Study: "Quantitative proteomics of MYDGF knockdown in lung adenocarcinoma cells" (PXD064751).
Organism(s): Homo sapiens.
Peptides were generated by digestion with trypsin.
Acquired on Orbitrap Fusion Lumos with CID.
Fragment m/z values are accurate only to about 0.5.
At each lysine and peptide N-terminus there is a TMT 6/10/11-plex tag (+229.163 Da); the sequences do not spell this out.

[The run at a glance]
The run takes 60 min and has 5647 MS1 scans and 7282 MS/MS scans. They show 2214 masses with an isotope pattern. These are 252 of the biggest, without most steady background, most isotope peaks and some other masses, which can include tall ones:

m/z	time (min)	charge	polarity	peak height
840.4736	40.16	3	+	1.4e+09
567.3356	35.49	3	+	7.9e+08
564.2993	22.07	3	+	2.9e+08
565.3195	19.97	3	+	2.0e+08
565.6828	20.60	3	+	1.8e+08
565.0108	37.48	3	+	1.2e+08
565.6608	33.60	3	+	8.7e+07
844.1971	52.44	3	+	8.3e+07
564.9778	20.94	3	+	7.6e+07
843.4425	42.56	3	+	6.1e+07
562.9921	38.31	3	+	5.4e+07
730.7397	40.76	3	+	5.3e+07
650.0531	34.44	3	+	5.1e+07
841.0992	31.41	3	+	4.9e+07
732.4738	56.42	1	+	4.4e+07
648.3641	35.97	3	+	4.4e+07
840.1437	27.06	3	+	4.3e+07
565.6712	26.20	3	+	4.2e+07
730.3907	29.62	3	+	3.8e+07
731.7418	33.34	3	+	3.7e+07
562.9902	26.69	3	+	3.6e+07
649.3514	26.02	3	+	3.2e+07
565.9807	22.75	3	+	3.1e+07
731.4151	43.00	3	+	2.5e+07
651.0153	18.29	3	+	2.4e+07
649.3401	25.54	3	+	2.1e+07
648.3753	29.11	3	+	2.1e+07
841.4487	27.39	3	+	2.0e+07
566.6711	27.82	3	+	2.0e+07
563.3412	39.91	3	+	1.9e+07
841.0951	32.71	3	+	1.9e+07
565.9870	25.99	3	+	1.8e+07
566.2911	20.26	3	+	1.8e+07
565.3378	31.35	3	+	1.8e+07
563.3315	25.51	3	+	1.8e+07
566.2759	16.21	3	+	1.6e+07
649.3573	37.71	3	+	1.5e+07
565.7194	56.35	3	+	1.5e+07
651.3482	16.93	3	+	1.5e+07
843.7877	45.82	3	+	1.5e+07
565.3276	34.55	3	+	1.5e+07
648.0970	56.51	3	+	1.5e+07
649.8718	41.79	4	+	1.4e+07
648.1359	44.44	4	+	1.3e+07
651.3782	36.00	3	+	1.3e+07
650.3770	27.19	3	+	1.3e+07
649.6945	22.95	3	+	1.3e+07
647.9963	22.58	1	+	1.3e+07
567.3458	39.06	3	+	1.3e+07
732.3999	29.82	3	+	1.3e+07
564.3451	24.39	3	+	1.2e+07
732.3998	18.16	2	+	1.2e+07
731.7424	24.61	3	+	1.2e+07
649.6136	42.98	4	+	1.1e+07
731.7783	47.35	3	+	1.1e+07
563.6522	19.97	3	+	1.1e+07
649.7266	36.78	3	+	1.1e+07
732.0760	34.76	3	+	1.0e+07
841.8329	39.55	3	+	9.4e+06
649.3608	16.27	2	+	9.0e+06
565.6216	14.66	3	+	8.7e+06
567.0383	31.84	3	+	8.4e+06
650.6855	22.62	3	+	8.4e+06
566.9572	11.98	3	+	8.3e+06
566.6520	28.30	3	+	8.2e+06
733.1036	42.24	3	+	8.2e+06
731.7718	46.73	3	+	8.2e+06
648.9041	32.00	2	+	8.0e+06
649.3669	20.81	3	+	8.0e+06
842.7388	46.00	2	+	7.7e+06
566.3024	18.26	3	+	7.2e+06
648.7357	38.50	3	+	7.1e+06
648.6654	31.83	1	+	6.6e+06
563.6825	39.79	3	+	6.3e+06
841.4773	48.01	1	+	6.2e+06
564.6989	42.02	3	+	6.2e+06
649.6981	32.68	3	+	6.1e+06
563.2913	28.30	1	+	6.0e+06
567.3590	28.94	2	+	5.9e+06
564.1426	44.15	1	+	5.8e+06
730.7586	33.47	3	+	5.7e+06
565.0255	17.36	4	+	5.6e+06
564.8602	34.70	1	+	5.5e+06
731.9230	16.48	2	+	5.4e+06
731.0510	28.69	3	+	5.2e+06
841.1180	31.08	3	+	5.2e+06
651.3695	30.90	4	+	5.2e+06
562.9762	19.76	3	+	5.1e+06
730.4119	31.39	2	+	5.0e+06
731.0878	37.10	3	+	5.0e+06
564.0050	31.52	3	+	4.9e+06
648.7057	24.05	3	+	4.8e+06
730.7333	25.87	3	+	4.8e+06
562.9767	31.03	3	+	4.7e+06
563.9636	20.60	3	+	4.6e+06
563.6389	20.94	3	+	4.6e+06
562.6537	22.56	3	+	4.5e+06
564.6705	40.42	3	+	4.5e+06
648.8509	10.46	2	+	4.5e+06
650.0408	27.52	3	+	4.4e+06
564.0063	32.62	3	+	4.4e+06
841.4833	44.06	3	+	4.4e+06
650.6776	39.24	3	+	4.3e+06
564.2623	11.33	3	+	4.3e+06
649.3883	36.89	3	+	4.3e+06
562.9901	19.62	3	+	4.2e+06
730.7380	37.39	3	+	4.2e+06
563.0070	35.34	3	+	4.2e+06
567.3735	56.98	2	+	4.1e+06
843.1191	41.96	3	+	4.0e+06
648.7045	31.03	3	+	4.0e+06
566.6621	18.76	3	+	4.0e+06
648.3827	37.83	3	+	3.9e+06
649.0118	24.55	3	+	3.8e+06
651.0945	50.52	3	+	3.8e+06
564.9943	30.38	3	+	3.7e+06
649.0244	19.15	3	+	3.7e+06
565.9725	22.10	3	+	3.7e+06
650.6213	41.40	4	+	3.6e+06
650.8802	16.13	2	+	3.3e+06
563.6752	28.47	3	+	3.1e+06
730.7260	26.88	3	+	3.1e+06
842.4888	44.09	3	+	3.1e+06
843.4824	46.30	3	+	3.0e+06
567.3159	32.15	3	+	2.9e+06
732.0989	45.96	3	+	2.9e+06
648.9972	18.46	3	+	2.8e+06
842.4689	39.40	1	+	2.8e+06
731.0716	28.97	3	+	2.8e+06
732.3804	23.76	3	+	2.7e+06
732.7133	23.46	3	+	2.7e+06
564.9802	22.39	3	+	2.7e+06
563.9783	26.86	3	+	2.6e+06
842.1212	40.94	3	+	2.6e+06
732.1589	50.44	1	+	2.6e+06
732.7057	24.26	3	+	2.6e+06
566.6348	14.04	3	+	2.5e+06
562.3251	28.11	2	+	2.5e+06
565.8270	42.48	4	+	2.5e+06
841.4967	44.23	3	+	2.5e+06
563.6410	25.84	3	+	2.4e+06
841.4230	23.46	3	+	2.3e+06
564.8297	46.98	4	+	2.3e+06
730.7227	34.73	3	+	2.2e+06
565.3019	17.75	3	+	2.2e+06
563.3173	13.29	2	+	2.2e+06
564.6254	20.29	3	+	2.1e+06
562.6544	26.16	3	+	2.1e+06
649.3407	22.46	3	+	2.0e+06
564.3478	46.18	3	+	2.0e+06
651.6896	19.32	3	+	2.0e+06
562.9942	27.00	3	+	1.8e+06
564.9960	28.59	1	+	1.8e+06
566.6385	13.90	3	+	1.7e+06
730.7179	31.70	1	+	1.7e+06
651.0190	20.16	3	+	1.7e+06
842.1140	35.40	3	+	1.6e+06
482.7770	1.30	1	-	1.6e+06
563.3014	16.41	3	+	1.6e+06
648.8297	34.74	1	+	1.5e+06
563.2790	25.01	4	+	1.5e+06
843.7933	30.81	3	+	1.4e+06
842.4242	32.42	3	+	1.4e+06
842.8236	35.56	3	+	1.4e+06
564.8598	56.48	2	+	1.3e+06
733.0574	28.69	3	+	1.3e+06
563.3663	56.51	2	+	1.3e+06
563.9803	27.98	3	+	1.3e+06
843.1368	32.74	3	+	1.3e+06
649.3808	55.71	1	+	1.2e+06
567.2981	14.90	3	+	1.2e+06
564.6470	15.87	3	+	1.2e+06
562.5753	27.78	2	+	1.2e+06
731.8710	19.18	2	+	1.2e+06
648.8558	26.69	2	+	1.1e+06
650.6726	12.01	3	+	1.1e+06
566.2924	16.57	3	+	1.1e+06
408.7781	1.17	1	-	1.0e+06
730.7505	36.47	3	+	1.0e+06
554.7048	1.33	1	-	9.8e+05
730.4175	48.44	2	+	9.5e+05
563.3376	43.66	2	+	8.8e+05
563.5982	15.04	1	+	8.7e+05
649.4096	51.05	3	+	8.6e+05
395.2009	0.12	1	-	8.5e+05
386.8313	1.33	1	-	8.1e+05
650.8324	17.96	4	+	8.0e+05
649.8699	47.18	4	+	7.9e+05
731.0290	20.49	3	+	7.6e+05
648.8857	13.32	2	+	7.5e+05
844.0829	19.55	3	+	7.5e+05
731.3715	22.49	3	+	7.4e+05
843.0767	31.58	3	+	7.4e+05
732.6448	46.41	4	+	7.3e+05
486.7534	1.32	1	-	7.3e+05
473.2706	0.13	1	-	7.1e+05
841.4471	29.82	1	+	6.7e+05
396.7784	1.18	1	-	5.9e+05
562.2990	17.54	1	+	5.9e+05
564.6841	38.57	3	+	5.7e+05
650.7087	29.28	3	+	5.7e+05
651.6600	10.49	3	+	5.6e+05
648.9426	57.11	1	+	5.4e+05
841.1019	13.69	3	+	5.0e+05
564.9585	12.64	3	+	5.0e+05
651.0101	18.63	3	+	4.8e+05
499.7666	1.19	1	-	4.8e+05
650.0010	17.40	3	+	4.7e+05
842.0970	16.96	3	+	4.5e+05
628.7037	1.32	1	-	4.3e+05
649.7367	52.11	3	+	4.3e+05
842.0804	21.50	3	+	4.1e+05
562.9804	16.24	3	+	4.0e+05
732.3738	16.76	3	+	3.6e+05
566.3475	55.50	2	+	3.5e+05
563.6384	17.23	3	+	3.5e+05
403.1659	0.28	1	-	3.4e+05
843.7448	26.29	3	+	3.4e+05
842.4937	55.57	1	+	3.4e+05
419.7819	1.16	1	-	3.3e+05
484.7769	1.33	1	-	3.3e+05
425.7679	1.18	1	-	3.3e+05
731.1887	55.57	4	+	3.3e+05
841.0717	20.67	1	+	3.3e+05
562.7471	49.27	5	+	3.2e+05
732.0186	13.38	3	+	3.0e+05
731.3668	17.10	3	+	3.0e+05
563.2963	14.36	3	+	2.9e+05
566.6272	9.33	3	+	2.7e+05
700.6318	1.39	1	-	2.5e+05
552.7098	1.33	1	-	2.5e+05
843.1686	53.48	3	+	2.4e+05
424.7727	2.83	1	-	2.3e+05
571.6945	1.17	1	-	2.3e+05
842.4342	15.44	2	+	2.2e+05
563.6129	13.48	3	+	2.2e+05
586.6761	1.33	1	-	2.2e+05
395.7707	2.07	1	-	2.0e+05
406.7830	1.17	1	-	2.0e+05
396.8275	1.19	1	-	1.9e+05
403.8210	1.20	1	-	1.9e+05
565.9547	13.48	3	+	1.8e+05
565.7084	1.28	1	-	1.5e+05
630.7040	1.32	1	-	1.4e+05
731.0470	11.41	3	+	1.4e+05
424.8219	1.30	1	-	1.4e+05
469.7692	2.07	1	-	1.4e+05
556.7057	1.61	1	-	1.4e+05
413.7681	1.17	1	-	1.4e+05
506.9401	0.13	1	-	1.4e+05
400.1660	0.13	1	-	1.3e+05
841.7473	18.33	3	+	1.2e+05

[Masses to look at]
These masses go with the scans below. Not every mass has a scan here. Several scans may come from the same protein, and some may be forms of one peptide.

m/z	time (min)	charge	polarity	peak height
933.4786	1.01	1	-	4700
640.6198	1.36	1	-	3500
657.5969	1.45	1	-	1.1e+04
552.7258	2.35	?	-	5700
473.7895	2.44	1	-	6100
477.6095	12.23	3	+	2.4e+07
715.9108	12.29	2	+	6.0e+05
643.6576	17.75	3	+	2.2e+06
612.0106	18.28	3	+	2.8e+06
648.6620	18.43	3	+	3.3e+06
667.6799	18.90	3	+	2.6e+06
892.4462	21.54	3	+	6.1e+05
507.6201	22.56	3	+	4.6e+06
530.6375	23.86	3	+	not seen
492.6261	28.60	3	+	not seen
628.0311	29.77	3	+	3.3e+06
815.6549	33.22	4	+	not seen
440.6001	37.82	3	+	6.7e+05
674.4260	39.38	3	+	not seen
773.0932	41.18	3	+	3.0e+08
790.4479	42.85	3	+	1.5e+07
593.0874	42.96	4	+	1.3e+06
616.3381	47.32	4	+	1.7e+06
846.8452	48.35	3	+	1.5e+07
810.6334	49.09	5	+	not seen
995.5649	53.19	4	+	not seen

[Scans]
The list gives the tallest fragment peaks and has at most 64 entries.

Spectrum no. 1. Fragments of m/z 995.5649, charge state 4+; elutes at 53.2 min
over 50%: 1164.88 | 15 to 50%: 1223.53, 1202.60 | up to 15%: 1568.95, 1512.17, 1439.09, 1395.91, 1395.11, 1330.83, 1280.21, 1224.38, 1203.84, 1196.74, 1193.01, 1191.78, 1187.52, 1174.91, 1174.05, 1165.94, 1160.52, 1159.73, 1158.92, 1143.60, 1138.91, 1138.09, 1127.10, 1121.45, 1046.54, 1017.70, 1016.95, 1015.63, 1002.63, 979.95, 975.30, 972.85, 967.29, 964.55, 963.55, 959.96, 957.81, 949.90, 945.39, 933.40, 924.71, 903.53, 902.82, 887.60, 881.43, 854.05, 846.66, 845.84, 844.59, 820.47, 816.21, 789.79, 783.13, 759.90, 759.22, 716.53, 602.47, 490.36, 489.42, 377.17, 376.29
Assignments: 376.29 [y1], 489.42 [y2], 844.59 [y5], 1191.78 [y8], 902.82 [b11^2], 967.29 [b12^2], 1223.53 [b17^2], 1280.21 [b18^2], 1395.11 [b20^2], 1164.88 [b16-H2O^2], 490.36 [y2 iso1]
Assignment: M[Oxidation]PYQEIKNVILEVNEAVLTESM[Oxidation]IQNLIK (firm)
Protein: Protein diaphanous homolog 1 (DIAPH1, O60610)

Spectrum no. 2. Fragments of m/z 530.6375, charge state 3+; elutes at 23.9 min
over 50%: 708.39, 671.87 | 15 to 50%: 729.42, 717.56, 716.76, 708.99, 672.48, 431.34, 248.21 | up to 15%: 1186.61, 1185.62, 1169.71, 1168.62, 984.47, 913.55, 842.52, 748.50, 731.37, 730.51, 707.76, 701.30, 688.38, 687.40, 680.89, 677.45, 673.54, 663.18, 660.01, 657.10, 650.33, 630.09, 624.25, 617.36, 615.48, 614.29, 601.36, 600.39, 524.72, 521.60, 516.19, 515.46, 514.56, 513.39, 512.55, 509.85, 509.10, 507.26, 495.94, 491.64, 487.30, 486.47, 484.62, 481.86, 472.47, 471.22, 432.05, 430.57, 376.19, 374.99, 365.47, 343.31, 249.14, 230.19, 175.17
Assignments: 175.17 [y1], 486.47 [y4], 600.39 [y6], 729.42 [y7], 624.25 [y12^2], 343.31 [b1], 471.22 [b2], 431.34 [b6^2], 495.94 [b7^2], 708.39 [b12^2], 1186.61 [b10-NH3], 601.36 [y6 iso1], 730.51 [y7 iso1]
Assignment: LQSAMTEGGVVLR (tentative); TALTIEAREEAR isolated at M+1 (speculative)
More than one sequence is compatible with the scan.
Protein: Large ribosomal subunit protein uL18m (MRPL18, Q9H0U6), if the peptide is right

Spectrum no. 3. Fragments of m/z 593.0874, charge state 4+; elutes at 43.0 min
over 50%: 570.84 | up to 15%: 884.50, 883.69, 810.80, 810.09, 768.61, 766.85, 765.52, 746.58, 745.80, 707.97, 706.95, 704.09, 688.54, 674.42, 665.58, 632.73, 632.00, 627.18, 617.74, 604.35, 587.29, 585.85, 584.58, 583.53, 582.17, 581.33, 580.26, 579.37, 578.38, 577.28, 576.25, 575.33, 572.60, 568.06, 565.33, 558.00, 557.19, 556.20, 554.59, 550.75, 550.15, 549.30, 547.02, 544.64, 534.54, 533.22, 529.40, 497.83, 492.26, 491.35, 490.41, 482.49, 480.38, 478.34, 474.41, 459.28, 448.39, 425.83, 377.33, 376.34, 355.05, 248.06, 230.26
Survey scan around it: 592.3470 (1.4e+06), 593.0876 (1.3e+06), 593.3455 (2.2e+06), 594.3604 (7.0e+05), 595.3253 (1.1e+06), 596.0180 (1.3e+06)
Assignments: 491.35 [y2], 604.35 [y3], 575.33 [b8^2], 632.00 [b9^2], 688.54 [b10^2], 810.09 [b12^2], 883.69 [b13^2], 492.26 [y2 iso1]
Assignment: HLQIEIEGLIDQM[Oxidation]IDK (firm)
Protein: Protein diaphanous homolog 1 (DIAPH1, O60610)

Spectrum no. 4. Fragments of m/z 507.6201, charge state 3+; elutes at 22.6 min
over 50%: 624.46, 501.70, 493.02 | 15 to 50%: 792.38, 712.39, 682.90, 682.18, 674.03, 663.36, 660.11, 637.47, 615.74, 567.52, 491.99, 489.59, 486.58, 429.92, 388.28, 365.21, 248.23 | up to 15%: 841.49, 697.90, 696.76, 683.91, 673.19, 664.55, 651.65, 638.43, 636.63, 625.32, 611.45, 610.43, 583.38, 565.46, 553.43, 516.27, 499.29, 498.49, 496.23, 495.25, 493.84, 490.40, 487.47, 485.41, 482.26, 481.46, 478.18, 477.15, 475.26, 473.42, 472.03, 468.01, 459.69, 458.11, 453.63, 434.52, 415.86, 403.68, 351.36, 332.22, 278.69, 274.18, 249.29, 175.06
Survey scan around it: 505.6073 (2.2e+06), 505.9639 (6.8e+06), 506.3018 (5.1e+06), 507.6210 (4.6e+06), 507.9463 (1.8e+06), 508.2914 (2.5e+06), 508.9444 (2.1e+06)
Assignments: 175.06 [y1], 274.18 [y2], 388.28 [y3], 516.27 [y4], 663.36 [y5], 332.22 [y5^2], 792.38 [y6], 365.21 [b4^2], 429.92 [b5^2], 567.52 [b7^2], 624.46 [b8^2], 674.03 [b9^2], 583.38 [b3-NH3], 712.39 [b4-NH3], 501.70 [prec-H2O^3], 664.55 [y5 iso1]
Assignment: RLTEEFQNVR (firm)
Protein: rRNA methyltransferase 2, mitochondrial (MRM2, Q9UI43)

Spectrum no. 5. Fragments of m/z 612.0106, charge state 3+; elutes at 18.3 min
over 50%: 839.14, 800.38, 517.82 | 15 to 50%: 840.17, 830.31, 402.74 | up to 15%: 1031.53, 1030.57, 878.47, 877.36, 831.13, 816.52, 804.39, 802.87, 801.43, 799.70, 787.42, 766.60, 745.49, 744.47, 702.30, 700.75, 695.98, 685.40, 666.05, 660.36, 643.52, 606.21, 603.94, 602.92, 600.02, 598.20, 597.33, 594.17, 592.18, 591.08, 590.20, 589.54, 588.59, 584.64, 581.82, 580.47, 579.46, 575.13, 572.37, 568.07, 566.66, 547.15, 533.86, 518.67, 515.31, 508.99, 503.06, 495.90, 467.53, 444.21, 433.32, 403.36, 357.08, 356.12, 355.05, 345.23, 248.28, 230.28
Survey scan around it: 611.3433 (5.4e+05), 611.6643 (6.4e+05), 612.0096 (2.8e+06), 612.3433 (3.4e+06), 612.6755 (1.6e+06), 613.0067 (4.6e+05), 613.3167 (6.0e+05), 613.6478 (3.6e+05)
Assignments: 402.74 [y5^2], 517.82 [y7^2], 695.98 [y11^2], 745.49 [y12^2], 345.23 [b1], 444.21 [b2], 515.31 [b3], 572.37 [b4], 685.40 [b5], 800.38 [b6], 1030.57 [b8], 766.60 [b11^2], 830.31 [b12^2], 606.21 [prec-H2O^3], 801.43 [b6 iso1], 1031.53 [b8 iso1]
Assignment: DVAGLDTEGSKQR (firm)
Protein: C-Jun-amino-terminal kinase-interacting protein 4 (SPAG9, O60271)

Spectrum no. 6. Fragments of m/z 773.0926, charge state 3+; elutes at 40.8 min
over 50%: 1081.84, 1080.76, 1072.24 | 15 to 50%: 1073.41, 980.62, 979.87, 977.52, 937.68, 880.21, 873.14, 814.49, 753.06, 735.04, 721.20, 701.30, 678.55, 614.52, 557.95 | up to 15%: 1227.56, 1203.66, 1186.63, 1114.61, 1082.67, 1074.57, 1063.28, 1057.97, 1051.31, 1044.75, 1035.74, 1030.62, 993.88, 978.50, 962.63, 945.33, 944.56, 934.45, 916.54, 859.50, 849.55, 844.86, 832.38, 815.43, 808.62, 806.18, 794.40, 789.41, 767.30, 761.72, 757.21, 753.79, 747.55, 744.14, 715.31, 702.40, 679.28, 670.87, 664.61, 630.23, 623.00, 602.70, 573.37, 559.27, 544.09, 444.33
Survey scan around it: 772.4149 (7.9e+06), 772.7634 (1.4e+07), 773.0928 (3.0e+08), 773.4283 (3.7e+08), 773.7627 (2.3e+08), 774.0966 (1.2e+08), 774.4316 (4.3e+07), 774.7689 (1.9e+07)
Assignments: 444.33 [y3], 573.37 [y4], 849.55 [y6], 962.63 [y7], 1203.66 [y9], 670.87 [y10^2], 880.21 [y14^2], 979.87 [y16^2], 559.27 [b3], 701.30 [b5], 814.49 [b6], 977.52 [b7], 1114.61 [b8], 557.95 [b8^2], 1227.56 [b9], 614.52 [b9^2], 678.55 [b10^2], 735.04 [b11^2], 808.62 [b12^2], 873.14 [b13^2], 937.68 [b14^2], 1072.24 [b16^2], 832.38 [y6-NH3], 1186.63 [y9-NH3], 630.23 [b4 or y15^3], 767.30 [prec-H2O^3], 815.43 [b6 iso1], 978.50 [b7 iso1]
Assignment: EAEAAIYHLQLFEELRR (firm)
Protein: Pyruvate kinase PKM (PKM, P14618)

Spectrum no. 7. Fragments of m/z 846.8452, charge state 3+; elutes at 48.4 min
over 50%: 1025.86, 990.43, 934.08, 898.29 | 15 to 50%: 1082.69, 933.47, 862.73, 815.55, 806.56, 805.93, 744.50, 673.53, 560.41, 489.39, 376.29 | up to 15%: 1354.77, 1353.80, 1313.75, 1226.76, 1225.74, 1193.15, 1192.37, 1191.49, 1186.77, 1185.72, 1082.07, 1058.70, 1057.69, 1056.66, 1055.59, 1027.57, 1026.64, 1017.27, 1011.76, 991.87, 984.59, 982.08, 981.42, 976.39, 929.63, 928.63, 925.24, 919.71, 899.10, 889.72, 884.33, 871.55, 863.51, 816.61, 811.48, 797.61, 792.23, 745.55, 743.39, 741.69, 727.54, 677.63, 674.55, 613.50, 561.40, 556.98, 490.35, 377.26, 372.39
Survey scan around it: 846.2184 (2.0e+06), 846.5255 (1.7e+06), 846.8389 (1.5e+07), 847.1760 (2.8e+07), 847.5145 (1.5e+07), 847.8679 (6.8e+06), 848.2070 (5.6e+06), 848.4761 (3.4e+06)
Assignments: 376.29 [y1], 489.39 [y2], 560.41 [y3], 673.53 [y4], 744.50 [y5], 815.55 [y6], 928.63 [y7], 1057.69 [y8], 1185.72 [y9], 1313.75 [y10], 743.39 [b4], 372.39 [b4^2], 871.55 [b5], 984.59 [b6], 1055.59 [b7], 556.98 [b8^2], 1225.74 [b9], 613.50 [b9^2], 1353.80 [b10], 677.63 [b10^2], 741.69 [b11^2], 805.93 [b12^2], 862.73 [b13^2], 898.29 [b14^2], 933.47 [b15^2], 990.43 [b16^2], 1025.86 [b17^2], 1082.07 [b18^2], 727.54 [y5-NH3], 377.26 [y1 iso1], 490.35 [y2 iso1], 561.40 [y3 iso1], 674.55 [y4 iso1], 745.55 [y5 iso1], 816.61 [y6 iso1], 929.63 [y7 iso1], 1056.66 [b7 iso1], 1058.70 [y8 iso1], 1186.77 [y9 iso1], 1226.76 [b9 iso1], 1354.77 [b10 iso1]
Assignment: RLEDQLAGLQQELAALALK (firm)
Protein: SUN domain-containing protein 2 (SUN2, Q9UH99)

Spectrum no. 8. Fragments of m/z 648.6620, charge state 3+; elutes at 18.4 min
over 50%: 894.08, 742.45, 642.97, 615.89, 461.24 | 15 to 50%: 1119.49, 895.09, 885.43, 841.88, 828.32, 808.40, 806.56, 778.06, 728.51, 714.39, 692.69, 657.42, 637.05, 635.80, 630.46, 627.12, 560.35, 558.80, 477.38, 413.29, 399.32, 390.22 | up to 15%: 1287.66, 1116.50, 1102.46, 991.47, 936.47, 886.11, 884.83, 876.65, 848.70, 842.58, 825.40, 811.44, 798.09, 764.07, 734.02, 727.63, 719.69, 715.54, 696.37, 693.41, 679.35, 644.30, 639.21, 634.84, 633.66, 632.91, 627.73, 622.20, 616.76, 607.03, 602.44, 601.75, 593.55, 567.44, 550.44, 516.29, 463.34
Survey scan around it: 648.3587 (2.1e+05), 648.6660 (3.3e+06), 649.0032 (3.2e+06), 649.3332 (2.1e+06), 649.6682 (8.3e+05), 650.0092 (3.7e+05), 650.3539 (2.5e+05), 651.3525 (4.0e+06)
Assignments: 390.22 [y4], 461.24 [y5], 560.35 [y6], 657.42 [y7], 714.39 [y8], 828.32 [y9], 991.47 [y10], 1119.49 [y11], 696.37 [b3], 825.40 [b4], 413.29 [b4^2], 477.38 [b5^2], 1116.50 [b6], 558.80 [b6^2], 615.89 [b7^2], 1287.66 [b8], 644.30 [b8^2], 692.69 [b9^2], 742.45 [b10^2], 778.06 [b11^2], 806.56 [b12^2], 841.88 [b13^2], 885.43 [b14^2], 811.44 [y9-NH3], 1102.46 [y11-NH3], 516.29 [b2-NH3], 679.35 [b3-NH3], 808.40 [b4-NH3], 936.47 [b5-NH3], 607.03 [b7-H2O^2], 876.65 [b14-H2O^2], 635.80 [b8-NH3^2 or b8-H2O^2], 642.97 [prec-H2O^3], 715.54 [y8 iso1]
Assignment: RFYEQM[Dioxidation]NGPVAGASR (good)
Protein: Elongation factor 1-delta (EEF1D, P29692)

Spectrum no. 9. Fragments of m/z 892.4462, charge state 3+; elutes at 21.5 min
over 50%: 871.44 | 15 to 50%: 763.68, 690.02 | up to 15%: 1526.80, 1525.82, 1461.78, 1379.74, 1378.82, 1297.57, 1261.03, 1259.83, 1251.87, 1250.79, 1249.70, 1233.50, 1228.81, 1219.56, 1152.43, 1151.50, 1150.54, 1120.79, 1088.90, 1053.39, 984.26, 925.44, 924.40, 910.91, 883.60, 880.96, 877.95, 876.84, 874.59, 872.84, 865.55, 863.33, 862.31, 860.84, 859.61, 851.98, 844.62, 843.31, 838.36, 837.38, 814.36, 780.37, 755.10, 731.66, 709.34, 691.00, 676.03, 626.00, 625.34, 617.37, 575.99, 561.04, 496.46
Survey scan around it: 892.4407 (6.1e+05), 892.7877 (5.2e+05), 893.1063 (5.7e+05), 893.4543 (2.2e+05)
Assignments: 709.34 [y6], 837.38 [y8], 924.40 [y9], 1150.54 [y11], 575.99 [y11^2], 1297.57 [y12], 561.04 [b5^2], 625.34 [b6^2], 690.02 [b7^2], 763.68 [b8^2], 838.36 [y8 iso1], 925.44 [y9 iso1], 1151.50 [y11 iso1]
Assignment: KIYQEEEM[Oxidation]PESGAGSEFNR (firm)
Protein: General transcription factor IIF subunit 1 (GTF2F1, P35269)

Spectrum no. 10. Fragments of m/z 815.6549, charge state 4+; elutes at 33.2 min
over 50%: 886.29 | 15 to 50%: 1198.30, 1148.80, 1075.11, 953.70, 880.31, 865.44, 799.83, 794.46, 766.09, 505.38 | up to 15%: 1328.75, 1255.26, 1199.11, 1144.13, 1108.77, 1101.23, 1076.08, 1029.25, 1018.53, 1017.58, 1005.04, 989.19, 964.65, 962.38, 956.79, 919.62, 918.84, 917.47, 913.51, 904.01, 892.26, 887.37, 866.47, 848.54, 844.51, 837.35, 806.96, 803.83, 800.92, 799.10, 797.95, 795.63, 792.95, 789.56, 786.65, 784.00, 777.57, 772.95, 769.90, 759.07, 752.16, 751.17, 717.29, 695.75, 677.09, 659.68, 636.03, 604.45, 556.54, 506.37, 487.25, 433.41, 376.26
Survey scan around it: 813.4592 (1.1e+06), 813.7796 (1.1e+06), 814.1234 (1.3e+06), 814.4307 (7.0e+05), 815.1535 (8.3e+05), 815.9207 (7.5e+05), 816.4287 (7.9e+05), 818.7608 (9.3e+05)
Assignments: -
Assignment: unassigned

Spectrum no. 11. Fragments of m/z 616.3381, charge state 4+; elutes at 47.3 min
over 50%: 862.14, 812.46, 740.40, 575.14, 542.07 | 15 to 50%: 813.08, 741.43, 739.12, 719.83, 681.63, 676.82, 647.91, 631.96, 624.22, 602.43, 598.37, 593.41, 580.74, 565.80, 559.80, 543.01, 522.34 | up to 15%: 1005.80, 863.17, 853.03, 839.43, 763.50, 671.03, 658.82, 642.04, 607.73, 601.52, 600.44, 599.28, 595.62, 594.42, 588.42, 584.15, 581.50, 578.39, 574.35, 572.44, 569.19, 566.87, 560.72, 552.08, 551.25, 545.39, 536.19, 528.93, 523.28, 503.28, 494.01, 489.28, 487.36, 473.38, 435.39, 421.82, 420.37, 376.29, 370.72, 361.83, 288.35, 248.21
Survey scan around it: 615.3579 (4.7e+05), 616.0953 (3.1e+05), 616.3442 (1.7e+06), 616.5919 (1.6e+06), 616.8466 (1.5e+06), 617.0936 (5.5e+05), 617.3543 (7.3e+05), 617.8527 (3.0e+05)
Assignments: 288.35 [y2], 435.39 [y3], 522.34 [y4], 593.41 [y5], 740.40 [y6], 370.72 [y6^2], 839.43 [y7], 420.37 [y7^2], 494.01 [y8^2], 551.25 [y9^2], 574.35 [b6^2], 631.96 [b7^2], 681.63 [b8^2], 739.12 [b9^2], 812.46 [b10^2], 862.14 [b11^2], 853.03 [b11-H2O^2], 763.50 [a3], 523.28 [y4 iso1], 594.42 [y5 iso1], 741.43 [y6 iso1]
Assignment: KFGVEQDVDM[Oxidation]VFASFIR (firm)
Protein: Pyruvate kinase PKM (PKM, P14618)

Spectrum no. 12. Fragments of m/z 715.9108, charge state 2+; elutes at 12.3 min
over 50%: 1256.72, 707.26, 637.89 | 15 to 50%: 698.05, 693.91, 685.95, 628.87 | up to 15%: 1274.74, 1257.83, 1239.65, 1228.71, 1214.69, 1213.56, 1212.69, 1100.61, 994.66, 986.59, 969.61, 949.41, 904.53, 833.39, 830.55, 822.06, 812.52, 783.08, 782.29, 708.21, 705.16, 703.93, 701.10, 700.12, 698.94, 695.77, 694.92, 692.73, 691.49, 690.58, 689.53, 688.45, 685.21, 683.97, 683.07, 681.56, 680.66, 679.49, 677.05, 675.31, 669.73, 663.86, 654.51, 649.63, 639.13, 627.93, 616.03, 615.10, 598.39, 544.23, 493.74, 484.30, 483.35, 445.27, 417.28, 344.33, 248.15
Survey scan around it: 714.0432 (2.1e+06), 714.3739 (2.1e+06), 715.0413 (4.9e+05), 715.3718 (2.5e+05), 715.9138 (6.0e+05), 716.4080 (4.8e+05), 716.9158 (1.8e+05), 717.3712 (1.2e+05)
Assignments: 598.39 [y5], 986.59 [y8], 344.33 [b1], 445.27 [b2], 833.39 [b5], 904.53 [b6], 1100.61 [b8], 1256.72 [b9], 628.87 [b9^2], 969.61 [y8-NH3], 688.45 [b4-NH3], 1239.65 [b9-NH3], 417.28 [a2], 707.26 [prec-H2O^2], 689.53 [b4-NH3 iso1], 1257.83 [b9 iso1]
Assignment: NTPYQAPVRR (firm)
Protein: Nuclear pore complex protein Nup153 (NUP153, P49790)

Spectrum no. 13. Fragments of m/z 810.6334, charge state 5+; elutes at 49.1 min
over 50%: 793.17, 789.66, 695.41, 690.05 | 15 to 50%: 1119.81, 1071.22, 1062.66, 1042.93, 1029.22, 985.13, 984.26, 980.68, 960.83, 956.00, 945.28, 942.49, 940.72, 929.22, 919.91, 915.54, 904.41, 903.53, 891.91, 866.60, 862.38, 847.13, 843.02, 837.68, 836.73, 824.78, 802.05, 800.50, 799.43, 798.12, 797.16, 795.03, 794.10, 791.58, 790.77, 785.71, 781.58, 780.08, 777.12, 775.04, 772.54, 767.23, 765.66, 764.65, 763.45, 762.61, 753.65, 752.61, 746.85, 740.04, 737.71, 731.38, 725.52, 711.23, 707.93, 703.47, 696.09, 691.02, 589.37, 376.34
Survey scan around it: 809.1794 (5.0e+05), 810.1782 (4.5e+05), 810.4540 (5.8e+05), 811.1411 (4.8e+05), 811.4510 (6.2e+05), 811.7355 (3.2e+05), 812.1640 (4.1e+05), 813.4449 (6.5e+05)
Assignments: 376.34 [y1], 589.37 [y3], 752.61 [y4], 866.60 [y5], 984.26 [y15^2], 690.05 [b8^2], 725.52 [b9^2], 789.66 [b10^2], 903.53 [b12^2]
Assignment: KSEM[Oxidation]ESVLAQLDNYGQQELADLFVNYNVK (good)
Protein: Glycine--tRNA ligase (GARS1, P41250)

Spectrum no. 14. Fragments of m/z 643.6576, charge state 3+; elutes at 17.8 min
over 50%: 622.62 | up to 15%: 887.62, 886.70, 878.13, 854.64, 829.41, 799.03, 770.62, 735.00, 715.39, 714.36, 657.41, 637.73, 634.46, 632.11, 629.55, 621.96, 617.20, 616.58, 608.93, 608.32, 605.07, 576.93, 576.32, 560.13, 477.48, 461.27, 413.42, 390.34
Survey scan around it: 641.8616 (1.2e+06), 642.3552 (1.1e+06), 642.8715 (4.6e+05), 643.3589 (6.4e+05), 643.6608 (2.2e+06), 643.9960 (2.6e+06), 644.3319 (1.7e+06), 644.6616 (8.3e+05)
Relative to scan 8, the neutral mass is about 15.01 Da lighter. The peaks in common include that scan's b4^2, y7 and y8.
Assignments: 657.41 [y7], 714.36 [y8], 829.41 [y9], 413.42 [b4^2], 608.32 [b7^2 or y12-H2O^2], 637.73 [prec-H2O^3], 715.39 [y8 iso1]
Assignment: RFYEQM[Oxidation]N[Deamidated]GPVAGASR (firm)
Protein: Elongation factor 1-delta (EEF1D, P29692)

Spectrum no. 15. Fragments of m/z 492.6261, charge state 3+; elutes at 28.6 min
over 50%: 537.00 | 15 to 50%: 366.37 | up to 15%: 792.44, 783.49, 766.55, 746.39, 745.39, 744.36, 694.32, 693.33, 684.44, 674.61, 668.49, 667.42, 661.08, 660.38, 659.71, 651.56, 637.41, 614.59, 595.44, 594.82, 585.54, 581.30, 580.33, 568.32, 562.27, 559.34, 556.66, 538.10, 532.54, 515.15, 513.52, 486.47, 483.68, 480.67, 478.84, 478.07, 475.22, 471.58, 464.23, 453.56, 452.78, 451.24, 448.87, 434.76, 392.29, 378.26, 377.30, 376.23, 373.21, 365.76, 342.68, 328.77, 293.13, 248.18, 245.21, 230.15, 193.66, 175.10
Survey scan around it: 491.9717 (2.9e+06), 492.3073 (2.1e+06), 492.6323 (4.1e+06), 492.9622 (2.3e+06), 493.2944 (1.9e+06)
Assignments: 451.24 [y3], 580.33 [y4], 693.33 [y5], 792.44 [y6], 684.44 [b5], 342.68 [b5^2], 783.49 [b6], 392.29 [b6^2], 448.87 [b7^2], 513.52 [b8^2], 594.82 [b9^2], 651.56 [b10^2], 537.00 [y10-H2O^2], 568.32 [b4-NH3], 667.42 [b5-NH3], 581.30 [y4 iso1], 668.49 [b5-NH3 iso1], 694.32 [y5 iso1]
Assignment: RAAGVVLEM[Dioxidation]IR (good)
Protein: RuvB-like 2 (RUVBL2, Q9Y230)

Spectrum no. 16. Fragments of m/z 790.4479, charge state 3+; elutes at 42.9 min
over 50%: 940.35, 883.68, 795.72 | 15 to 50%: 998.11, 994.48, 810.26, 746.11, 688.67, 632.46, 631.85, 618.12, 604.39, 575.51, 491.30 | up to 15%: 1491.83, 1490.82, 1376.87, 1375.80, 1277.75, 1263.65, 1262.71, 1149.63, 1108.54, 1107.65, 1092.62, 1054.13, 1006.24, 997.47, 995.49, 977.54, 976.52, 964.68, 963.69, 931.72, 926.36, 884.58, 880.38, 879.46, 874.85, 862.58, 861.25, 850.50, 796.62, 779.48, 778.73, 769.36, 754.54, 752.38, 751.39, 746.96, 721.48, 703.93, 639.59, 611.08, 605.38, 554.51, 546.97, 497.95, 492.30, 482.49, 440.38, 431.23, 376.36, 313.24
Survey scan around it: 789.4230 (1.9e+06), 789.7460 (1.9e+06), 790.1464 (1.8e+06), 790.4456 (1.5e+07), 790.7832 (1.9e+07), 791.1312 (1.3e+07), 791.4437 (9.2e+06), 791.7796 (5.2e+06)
Same neutral mass as scan 3, in a different charge state and at about the same time. The peaks in common include scan 3's b8^2, b9^2, b10^2, b12^2, b13^2, y2 and y3.
Assignments: 491.30 [y2], 604.39 [y3], 751.39 [y4], 879.46 [y5], 440.38 [y5^2], 994.48 [y6], 1107.65 [y7], 1277.75 [y9], 703.93 [y10^2], 721.48 [b4], 850.50 [b5], 963.69 [b6], 1092.62 [b7], 546.97 [b7^2], 1149.63 [b8], 575.51 [b8^2], 1262.71 [b9], 631.85 [b9^2], 1375.80 [b10], 688.67 [b10^2], 1490.82 [b11], 746.11 [b11^2], 810.26 [b12^2], 883.68 [b13^2], 940.35 [b14^2], 997.47 [b15^2], 976.52 [y6-H2O], 376.36 [y1 or y4^2], 492.30 [y2 iso1], 605.38 [y3 iso1], 752.38 [y4 iso1], 880.38 [y5 iso1], 964.68 [b6 iso1], 995.49 [y6 iso1], 1108.54 [y7 iso1], 1263.65 [b9 iso1], 1376.87 [b10 iso1], 1491.83 [b11 iso1]
Assignment: HLQIEIEGLIDQM[Oxidation]IDK (firm)
Protein: Protein diaphanous homolog 1 (DIAPH1, O60610)

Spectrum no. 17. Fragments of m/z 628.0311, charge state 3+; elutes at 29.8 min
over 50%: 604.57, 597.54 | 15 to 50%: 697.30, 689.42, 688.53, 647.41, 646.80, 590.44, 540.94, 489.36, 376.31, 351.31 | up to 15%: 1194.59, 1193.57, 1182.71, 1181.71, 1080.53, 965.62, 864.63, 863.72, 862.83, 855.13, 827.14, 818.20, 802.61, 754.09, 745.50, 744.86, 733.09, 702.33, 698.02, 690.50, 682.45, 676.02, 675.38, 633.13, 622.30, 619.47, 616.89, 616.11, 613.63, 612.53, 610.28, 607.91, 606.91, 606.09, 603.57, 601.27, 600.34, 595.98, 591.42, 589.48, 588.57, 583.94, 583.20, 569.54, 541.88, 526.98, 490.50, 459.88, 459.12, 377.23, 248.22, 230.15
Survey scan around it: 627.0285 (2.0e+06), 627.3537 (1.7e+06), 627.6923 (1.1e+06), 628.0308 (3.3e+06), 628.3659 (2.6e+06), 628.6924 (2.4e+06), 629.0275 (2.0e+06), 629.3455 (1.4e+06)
Assignments: 376.31 [y1], 489.36 [y2], 590.44 [y3], 689.42 [y4], 802.61 [y5], 965.62 [y6], 1181.71 [y8], 351.31 [b4^2], 459.12 [b6^2], 1080.53 [b7], 540.94 [b7^2], 1193.57 [b8], 597.54 [b8^2], 646.80 [b9^2], 697.30 [b10^2], 754.09 [b11^2], 688.53 [b10-H2O^2], 622.30 [prec-H2O^3], 377.23 [y1 iso1], 490.50 [y2 iso1], 690.50 [y4 iso1], 1182.71 [y8 iso1], 1194.59 [b8 iso1]
Assignment: AREDSEYLVTLK (firm)
Protein: Microtubule cross-linking factor 1 (MTCL1, Q9Y4B5)

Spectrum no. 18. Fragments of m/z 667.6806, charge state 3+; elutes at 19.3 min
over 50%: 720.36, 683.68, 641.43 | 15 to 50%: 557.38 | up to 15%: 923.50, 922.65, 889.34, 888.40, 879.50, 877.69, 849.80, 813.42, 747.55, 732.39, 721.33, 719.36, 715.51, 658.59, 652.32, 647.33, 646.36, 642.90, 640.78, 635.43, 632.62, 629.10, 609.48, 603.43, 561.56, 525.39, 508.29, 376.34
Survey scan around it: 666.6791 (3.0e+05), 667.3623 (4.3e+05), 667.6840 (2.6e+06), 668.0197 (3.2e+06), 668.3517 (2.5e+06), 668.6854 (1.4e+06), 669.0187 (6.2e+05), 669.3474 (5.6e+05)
Assignments: 557.38 [y7^2], 641.43 [y9^2], 747.55 [y11^2], 508.29 [b2], 720.36 [b4], 888.40 [b6], 721.33 [b4 iso1], 889.34 [b6 iso1]
Assignment: YDPDPAPHM[Oxidation]ENLK (firm)
Protein: Kinetochore-associated protein NSL1 homolog (NSL1, Q96IY1)

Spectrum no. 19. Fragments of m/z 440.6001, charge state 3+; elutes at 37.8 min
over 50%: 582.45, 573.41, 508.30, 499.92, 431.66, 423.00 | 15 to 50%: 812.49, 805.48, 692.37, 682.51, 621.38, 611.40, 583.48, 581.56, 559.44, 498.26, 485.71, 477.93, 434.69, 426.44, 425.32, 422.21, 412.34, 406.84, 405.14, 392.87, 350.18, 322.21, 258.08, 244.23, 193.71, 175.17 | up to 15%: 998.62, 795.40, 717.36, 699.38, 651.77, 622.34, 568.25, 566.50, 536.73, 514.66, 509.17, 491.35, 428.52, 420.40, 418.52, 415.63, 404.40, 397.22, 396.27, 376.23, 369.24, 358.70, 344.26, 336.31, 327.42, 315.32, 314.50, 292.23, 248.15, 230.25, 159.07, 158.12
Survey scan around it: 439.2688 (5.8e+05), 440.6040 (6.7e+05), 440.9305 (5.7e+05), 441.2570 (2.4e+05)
Assignments: 175.17 [y1], 322.21 [y2], 508.30 [y3], 621.38 [y4], 692.37 [y5], 805.48 [y6], 193.71 [b1^2], 699.38 [b4], 350.18 [b4^2], 812.49 [b5], 406.84 [b5^2], 998.62 [b6], 499.92 [b6^2], 573.41 [b7^2], 158.12 [y1-NH3], 498.26 [b2-NH3], 611.40 [b3-NH3], 434.69 [prec-H2O^3], 159.07 [imm(W)], 509.17 [y3 iso1], 622.34 [y4 iso1]
Assignment: REIALWFR (firm)
Protein: Nucleoside diphosphate kinase 3 (NME3, Q13232)

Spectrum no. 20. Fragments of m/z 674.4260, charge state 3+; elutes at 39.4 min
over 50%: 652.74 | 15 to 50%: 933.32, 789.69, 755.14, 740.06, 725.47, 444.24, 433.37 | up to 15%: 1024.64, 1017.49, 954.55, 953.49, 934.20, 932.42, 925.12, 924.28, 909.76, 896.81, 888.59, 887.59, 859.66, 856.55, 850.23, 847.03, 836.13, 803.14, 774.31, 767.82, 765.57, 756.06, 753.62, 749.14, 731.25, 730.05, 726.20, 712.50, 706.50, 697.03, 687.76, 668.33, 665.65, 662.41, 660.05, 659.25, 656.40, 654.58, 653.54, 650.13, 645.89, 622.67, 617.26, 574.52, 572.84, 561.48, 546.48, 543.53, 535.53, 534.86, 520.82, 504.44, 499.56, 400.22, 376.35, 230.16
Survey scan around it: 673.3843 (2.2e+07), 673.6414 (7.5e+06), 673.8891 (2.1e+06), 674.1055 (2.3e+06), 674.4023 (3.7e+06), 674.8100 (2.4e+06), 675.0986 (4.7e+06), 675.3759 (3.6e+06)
Assignments: 856.55 [y8], 953.49 [y9], 1024.64 [y10], 740.06 [y12^2], 789.69 [y13^2], 847.03 [y14^2], 444.24 [b2], 543.53 [b3], 534.86 [b6^2], 697.03 [b10^2], 753.62 [b11^2], 803.14 [b12^2], 859.66 [b13^2], 924.28 [b14^2], 954.55 [y9 iso1]
Assignment: VDVPKAPGLGLVLER (firm)
Protein: Pseudouridylate synthase 1 homolog (PUS1, Q9Y606)

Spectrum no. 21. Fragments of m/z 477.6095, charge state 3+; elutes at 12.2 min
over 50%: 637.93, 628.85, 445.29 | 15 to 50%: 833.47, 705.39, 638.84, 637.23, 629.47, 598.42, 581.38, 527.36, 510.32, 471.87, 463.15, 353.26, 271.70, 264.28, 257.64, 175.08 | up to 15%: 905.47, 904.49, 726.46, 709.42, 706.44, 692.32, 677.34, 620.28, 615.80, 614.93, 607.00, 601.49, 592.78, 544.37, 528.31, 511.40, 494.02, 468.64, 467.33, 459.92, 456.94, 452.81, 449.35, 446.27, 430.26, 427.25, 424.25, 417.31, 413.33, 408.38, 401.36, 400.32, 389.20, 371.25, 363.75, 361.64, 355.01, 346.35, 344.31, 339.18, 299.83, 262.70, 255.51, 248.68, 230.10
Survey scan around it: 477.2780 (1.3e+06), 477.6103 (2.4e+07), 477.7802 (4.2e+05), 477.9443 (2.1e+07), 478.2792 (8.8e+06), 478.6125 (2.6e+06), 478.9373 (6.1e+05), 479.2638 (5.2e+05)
Same neutral mass as scan 12, in a different charge state and at about the same time. Recurring here: that scan's b1, b5, b6, b9^2 and y5.
Assignments: 175.08 [y1], 430.26 [y3], 527.36 [y4], 264.28 [y4^2], 598.42 [y5], 299.83 [y5^2], 726.46 [y6], 363.75 [y6^2], 494.02 [y8^2], 544.37 [y9^2], 344.31 [b1], 271.70 [b3^2], 705.39 [b4], 353.26 [b4^2], 833.47 [b5], 904.49 [b6], 452.81 [b6^2], 628.85 [b9^2], 413.33 [y3-NH3], 510.32 [y4-NH3], 581.38 [y5-NH3], 709.42 [y6-NH3], 427.25 [b2-H2O], 408.38 [b5-H2O^2], 417.31 [a2 or b5^2], 445.29 [b2 or y7^2], 471.87 [prec-H2O^3], 511.40 [y4-NH3 iso1], 528.31 [y4 iso1], 706.44 [b4 iso1], 905.47 [b6 iso1]
Assignment: NTPYQAPVRR (firm)
Protein: Nuclear pore complex protein Nup153 (NUP153, P49790)

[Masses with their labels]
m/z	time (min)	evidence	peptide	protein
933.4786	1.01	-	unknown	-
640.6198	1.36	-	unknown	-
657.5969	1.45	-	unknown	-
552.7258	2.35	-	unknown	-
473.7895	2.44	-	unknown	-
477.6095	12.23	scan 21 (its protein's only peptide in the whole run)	NTPYQAPVRR	NUP153 (rests on one peptide)
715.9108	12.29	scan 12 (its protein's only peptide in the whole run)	NTPYQAPVRR	NUP153 (rests on one peptide)
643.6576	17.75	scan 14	RFYEQM[Oxidation]N[Deamidated]GPVAGASR	EEF1D
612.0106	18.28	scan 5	DVAGLDTEGSKQR	SPAG9
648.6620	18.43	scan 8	RFYEQM[Dioxidation]NGPVAGASR	EEF1D
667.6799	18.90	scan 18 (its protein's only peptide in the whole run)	YDPDPAPHM[Oxidation]ENLK	NSL1 (rests on one peptide)
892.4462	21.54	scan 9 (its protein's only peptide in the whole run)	KIYQEEEM[Oxidation]PESGAGSEFNR	GTF2F1 (rests on one peptide)
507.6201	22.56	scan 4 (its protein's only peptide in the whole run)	RLTEEFQNVR	MRM2 (rests on one peptide)
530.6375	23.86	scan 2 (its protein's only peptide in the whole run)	LQSAMTEGGVVLR (uncertain)	MRPL18, if the peptide is right (rests on one peptide)
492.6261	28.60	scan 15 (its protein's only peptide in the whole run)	RAAGVVLEM[Dioxidation]IR	RUVBL2 (rests on one peptide)
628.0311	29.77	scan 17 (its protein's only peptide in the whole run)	AREDSEYLVTLK	MTCL1 (rests on one peptide)
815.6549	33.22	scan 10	unknown	-
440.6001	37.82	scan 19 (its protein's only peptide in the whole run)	REIALWFR	NME3 (rests on one peptide)
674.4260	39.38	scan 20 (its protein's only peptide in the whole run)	VDVPKAPGLGLVLER	PUS1 (rests on one peptide)
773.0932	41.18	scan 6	EAEAAIYHLQLFEELRR	PKM
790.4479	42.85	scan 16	HLQIEIEGLIDQM[Oxidation]IDK	DIAPH1
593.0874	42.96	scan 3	HLQIEIEGLIDQM[Oxidation]IDK	DIAPH1
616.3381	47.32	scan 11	KFGVEQDVDM[Oxidation]VFASFIR	PKM
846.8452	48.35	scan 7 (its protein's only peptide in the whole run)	RLEDQLAGLQQELAALALK	SUN2 (rests on one peptide)
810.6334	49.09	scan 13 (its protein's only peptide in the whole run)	KSEM[Oxidation]ESVLAQLDNYGQQELADLFVNYNVK	GARS1 (rests on one peptide)
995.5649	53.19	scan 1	M[Oxidation]PYQEIKNVILEVNEAVLTESM[Oxidation]IQNLIK	DIAPH1

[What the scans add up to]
- Scans 1, 3 and 16: 2 peptides of Protein diaphanous homolog 1 (DIAPH1, O60610). These scans cover residues 456-471 and 869-896 of its 1272 residues.
- Scans 6 and 11: 2 peptides of Pyruvate kinase PKM (PKM, P14618). These scans cover residues 230-246 and 384-400 of its 531 residues.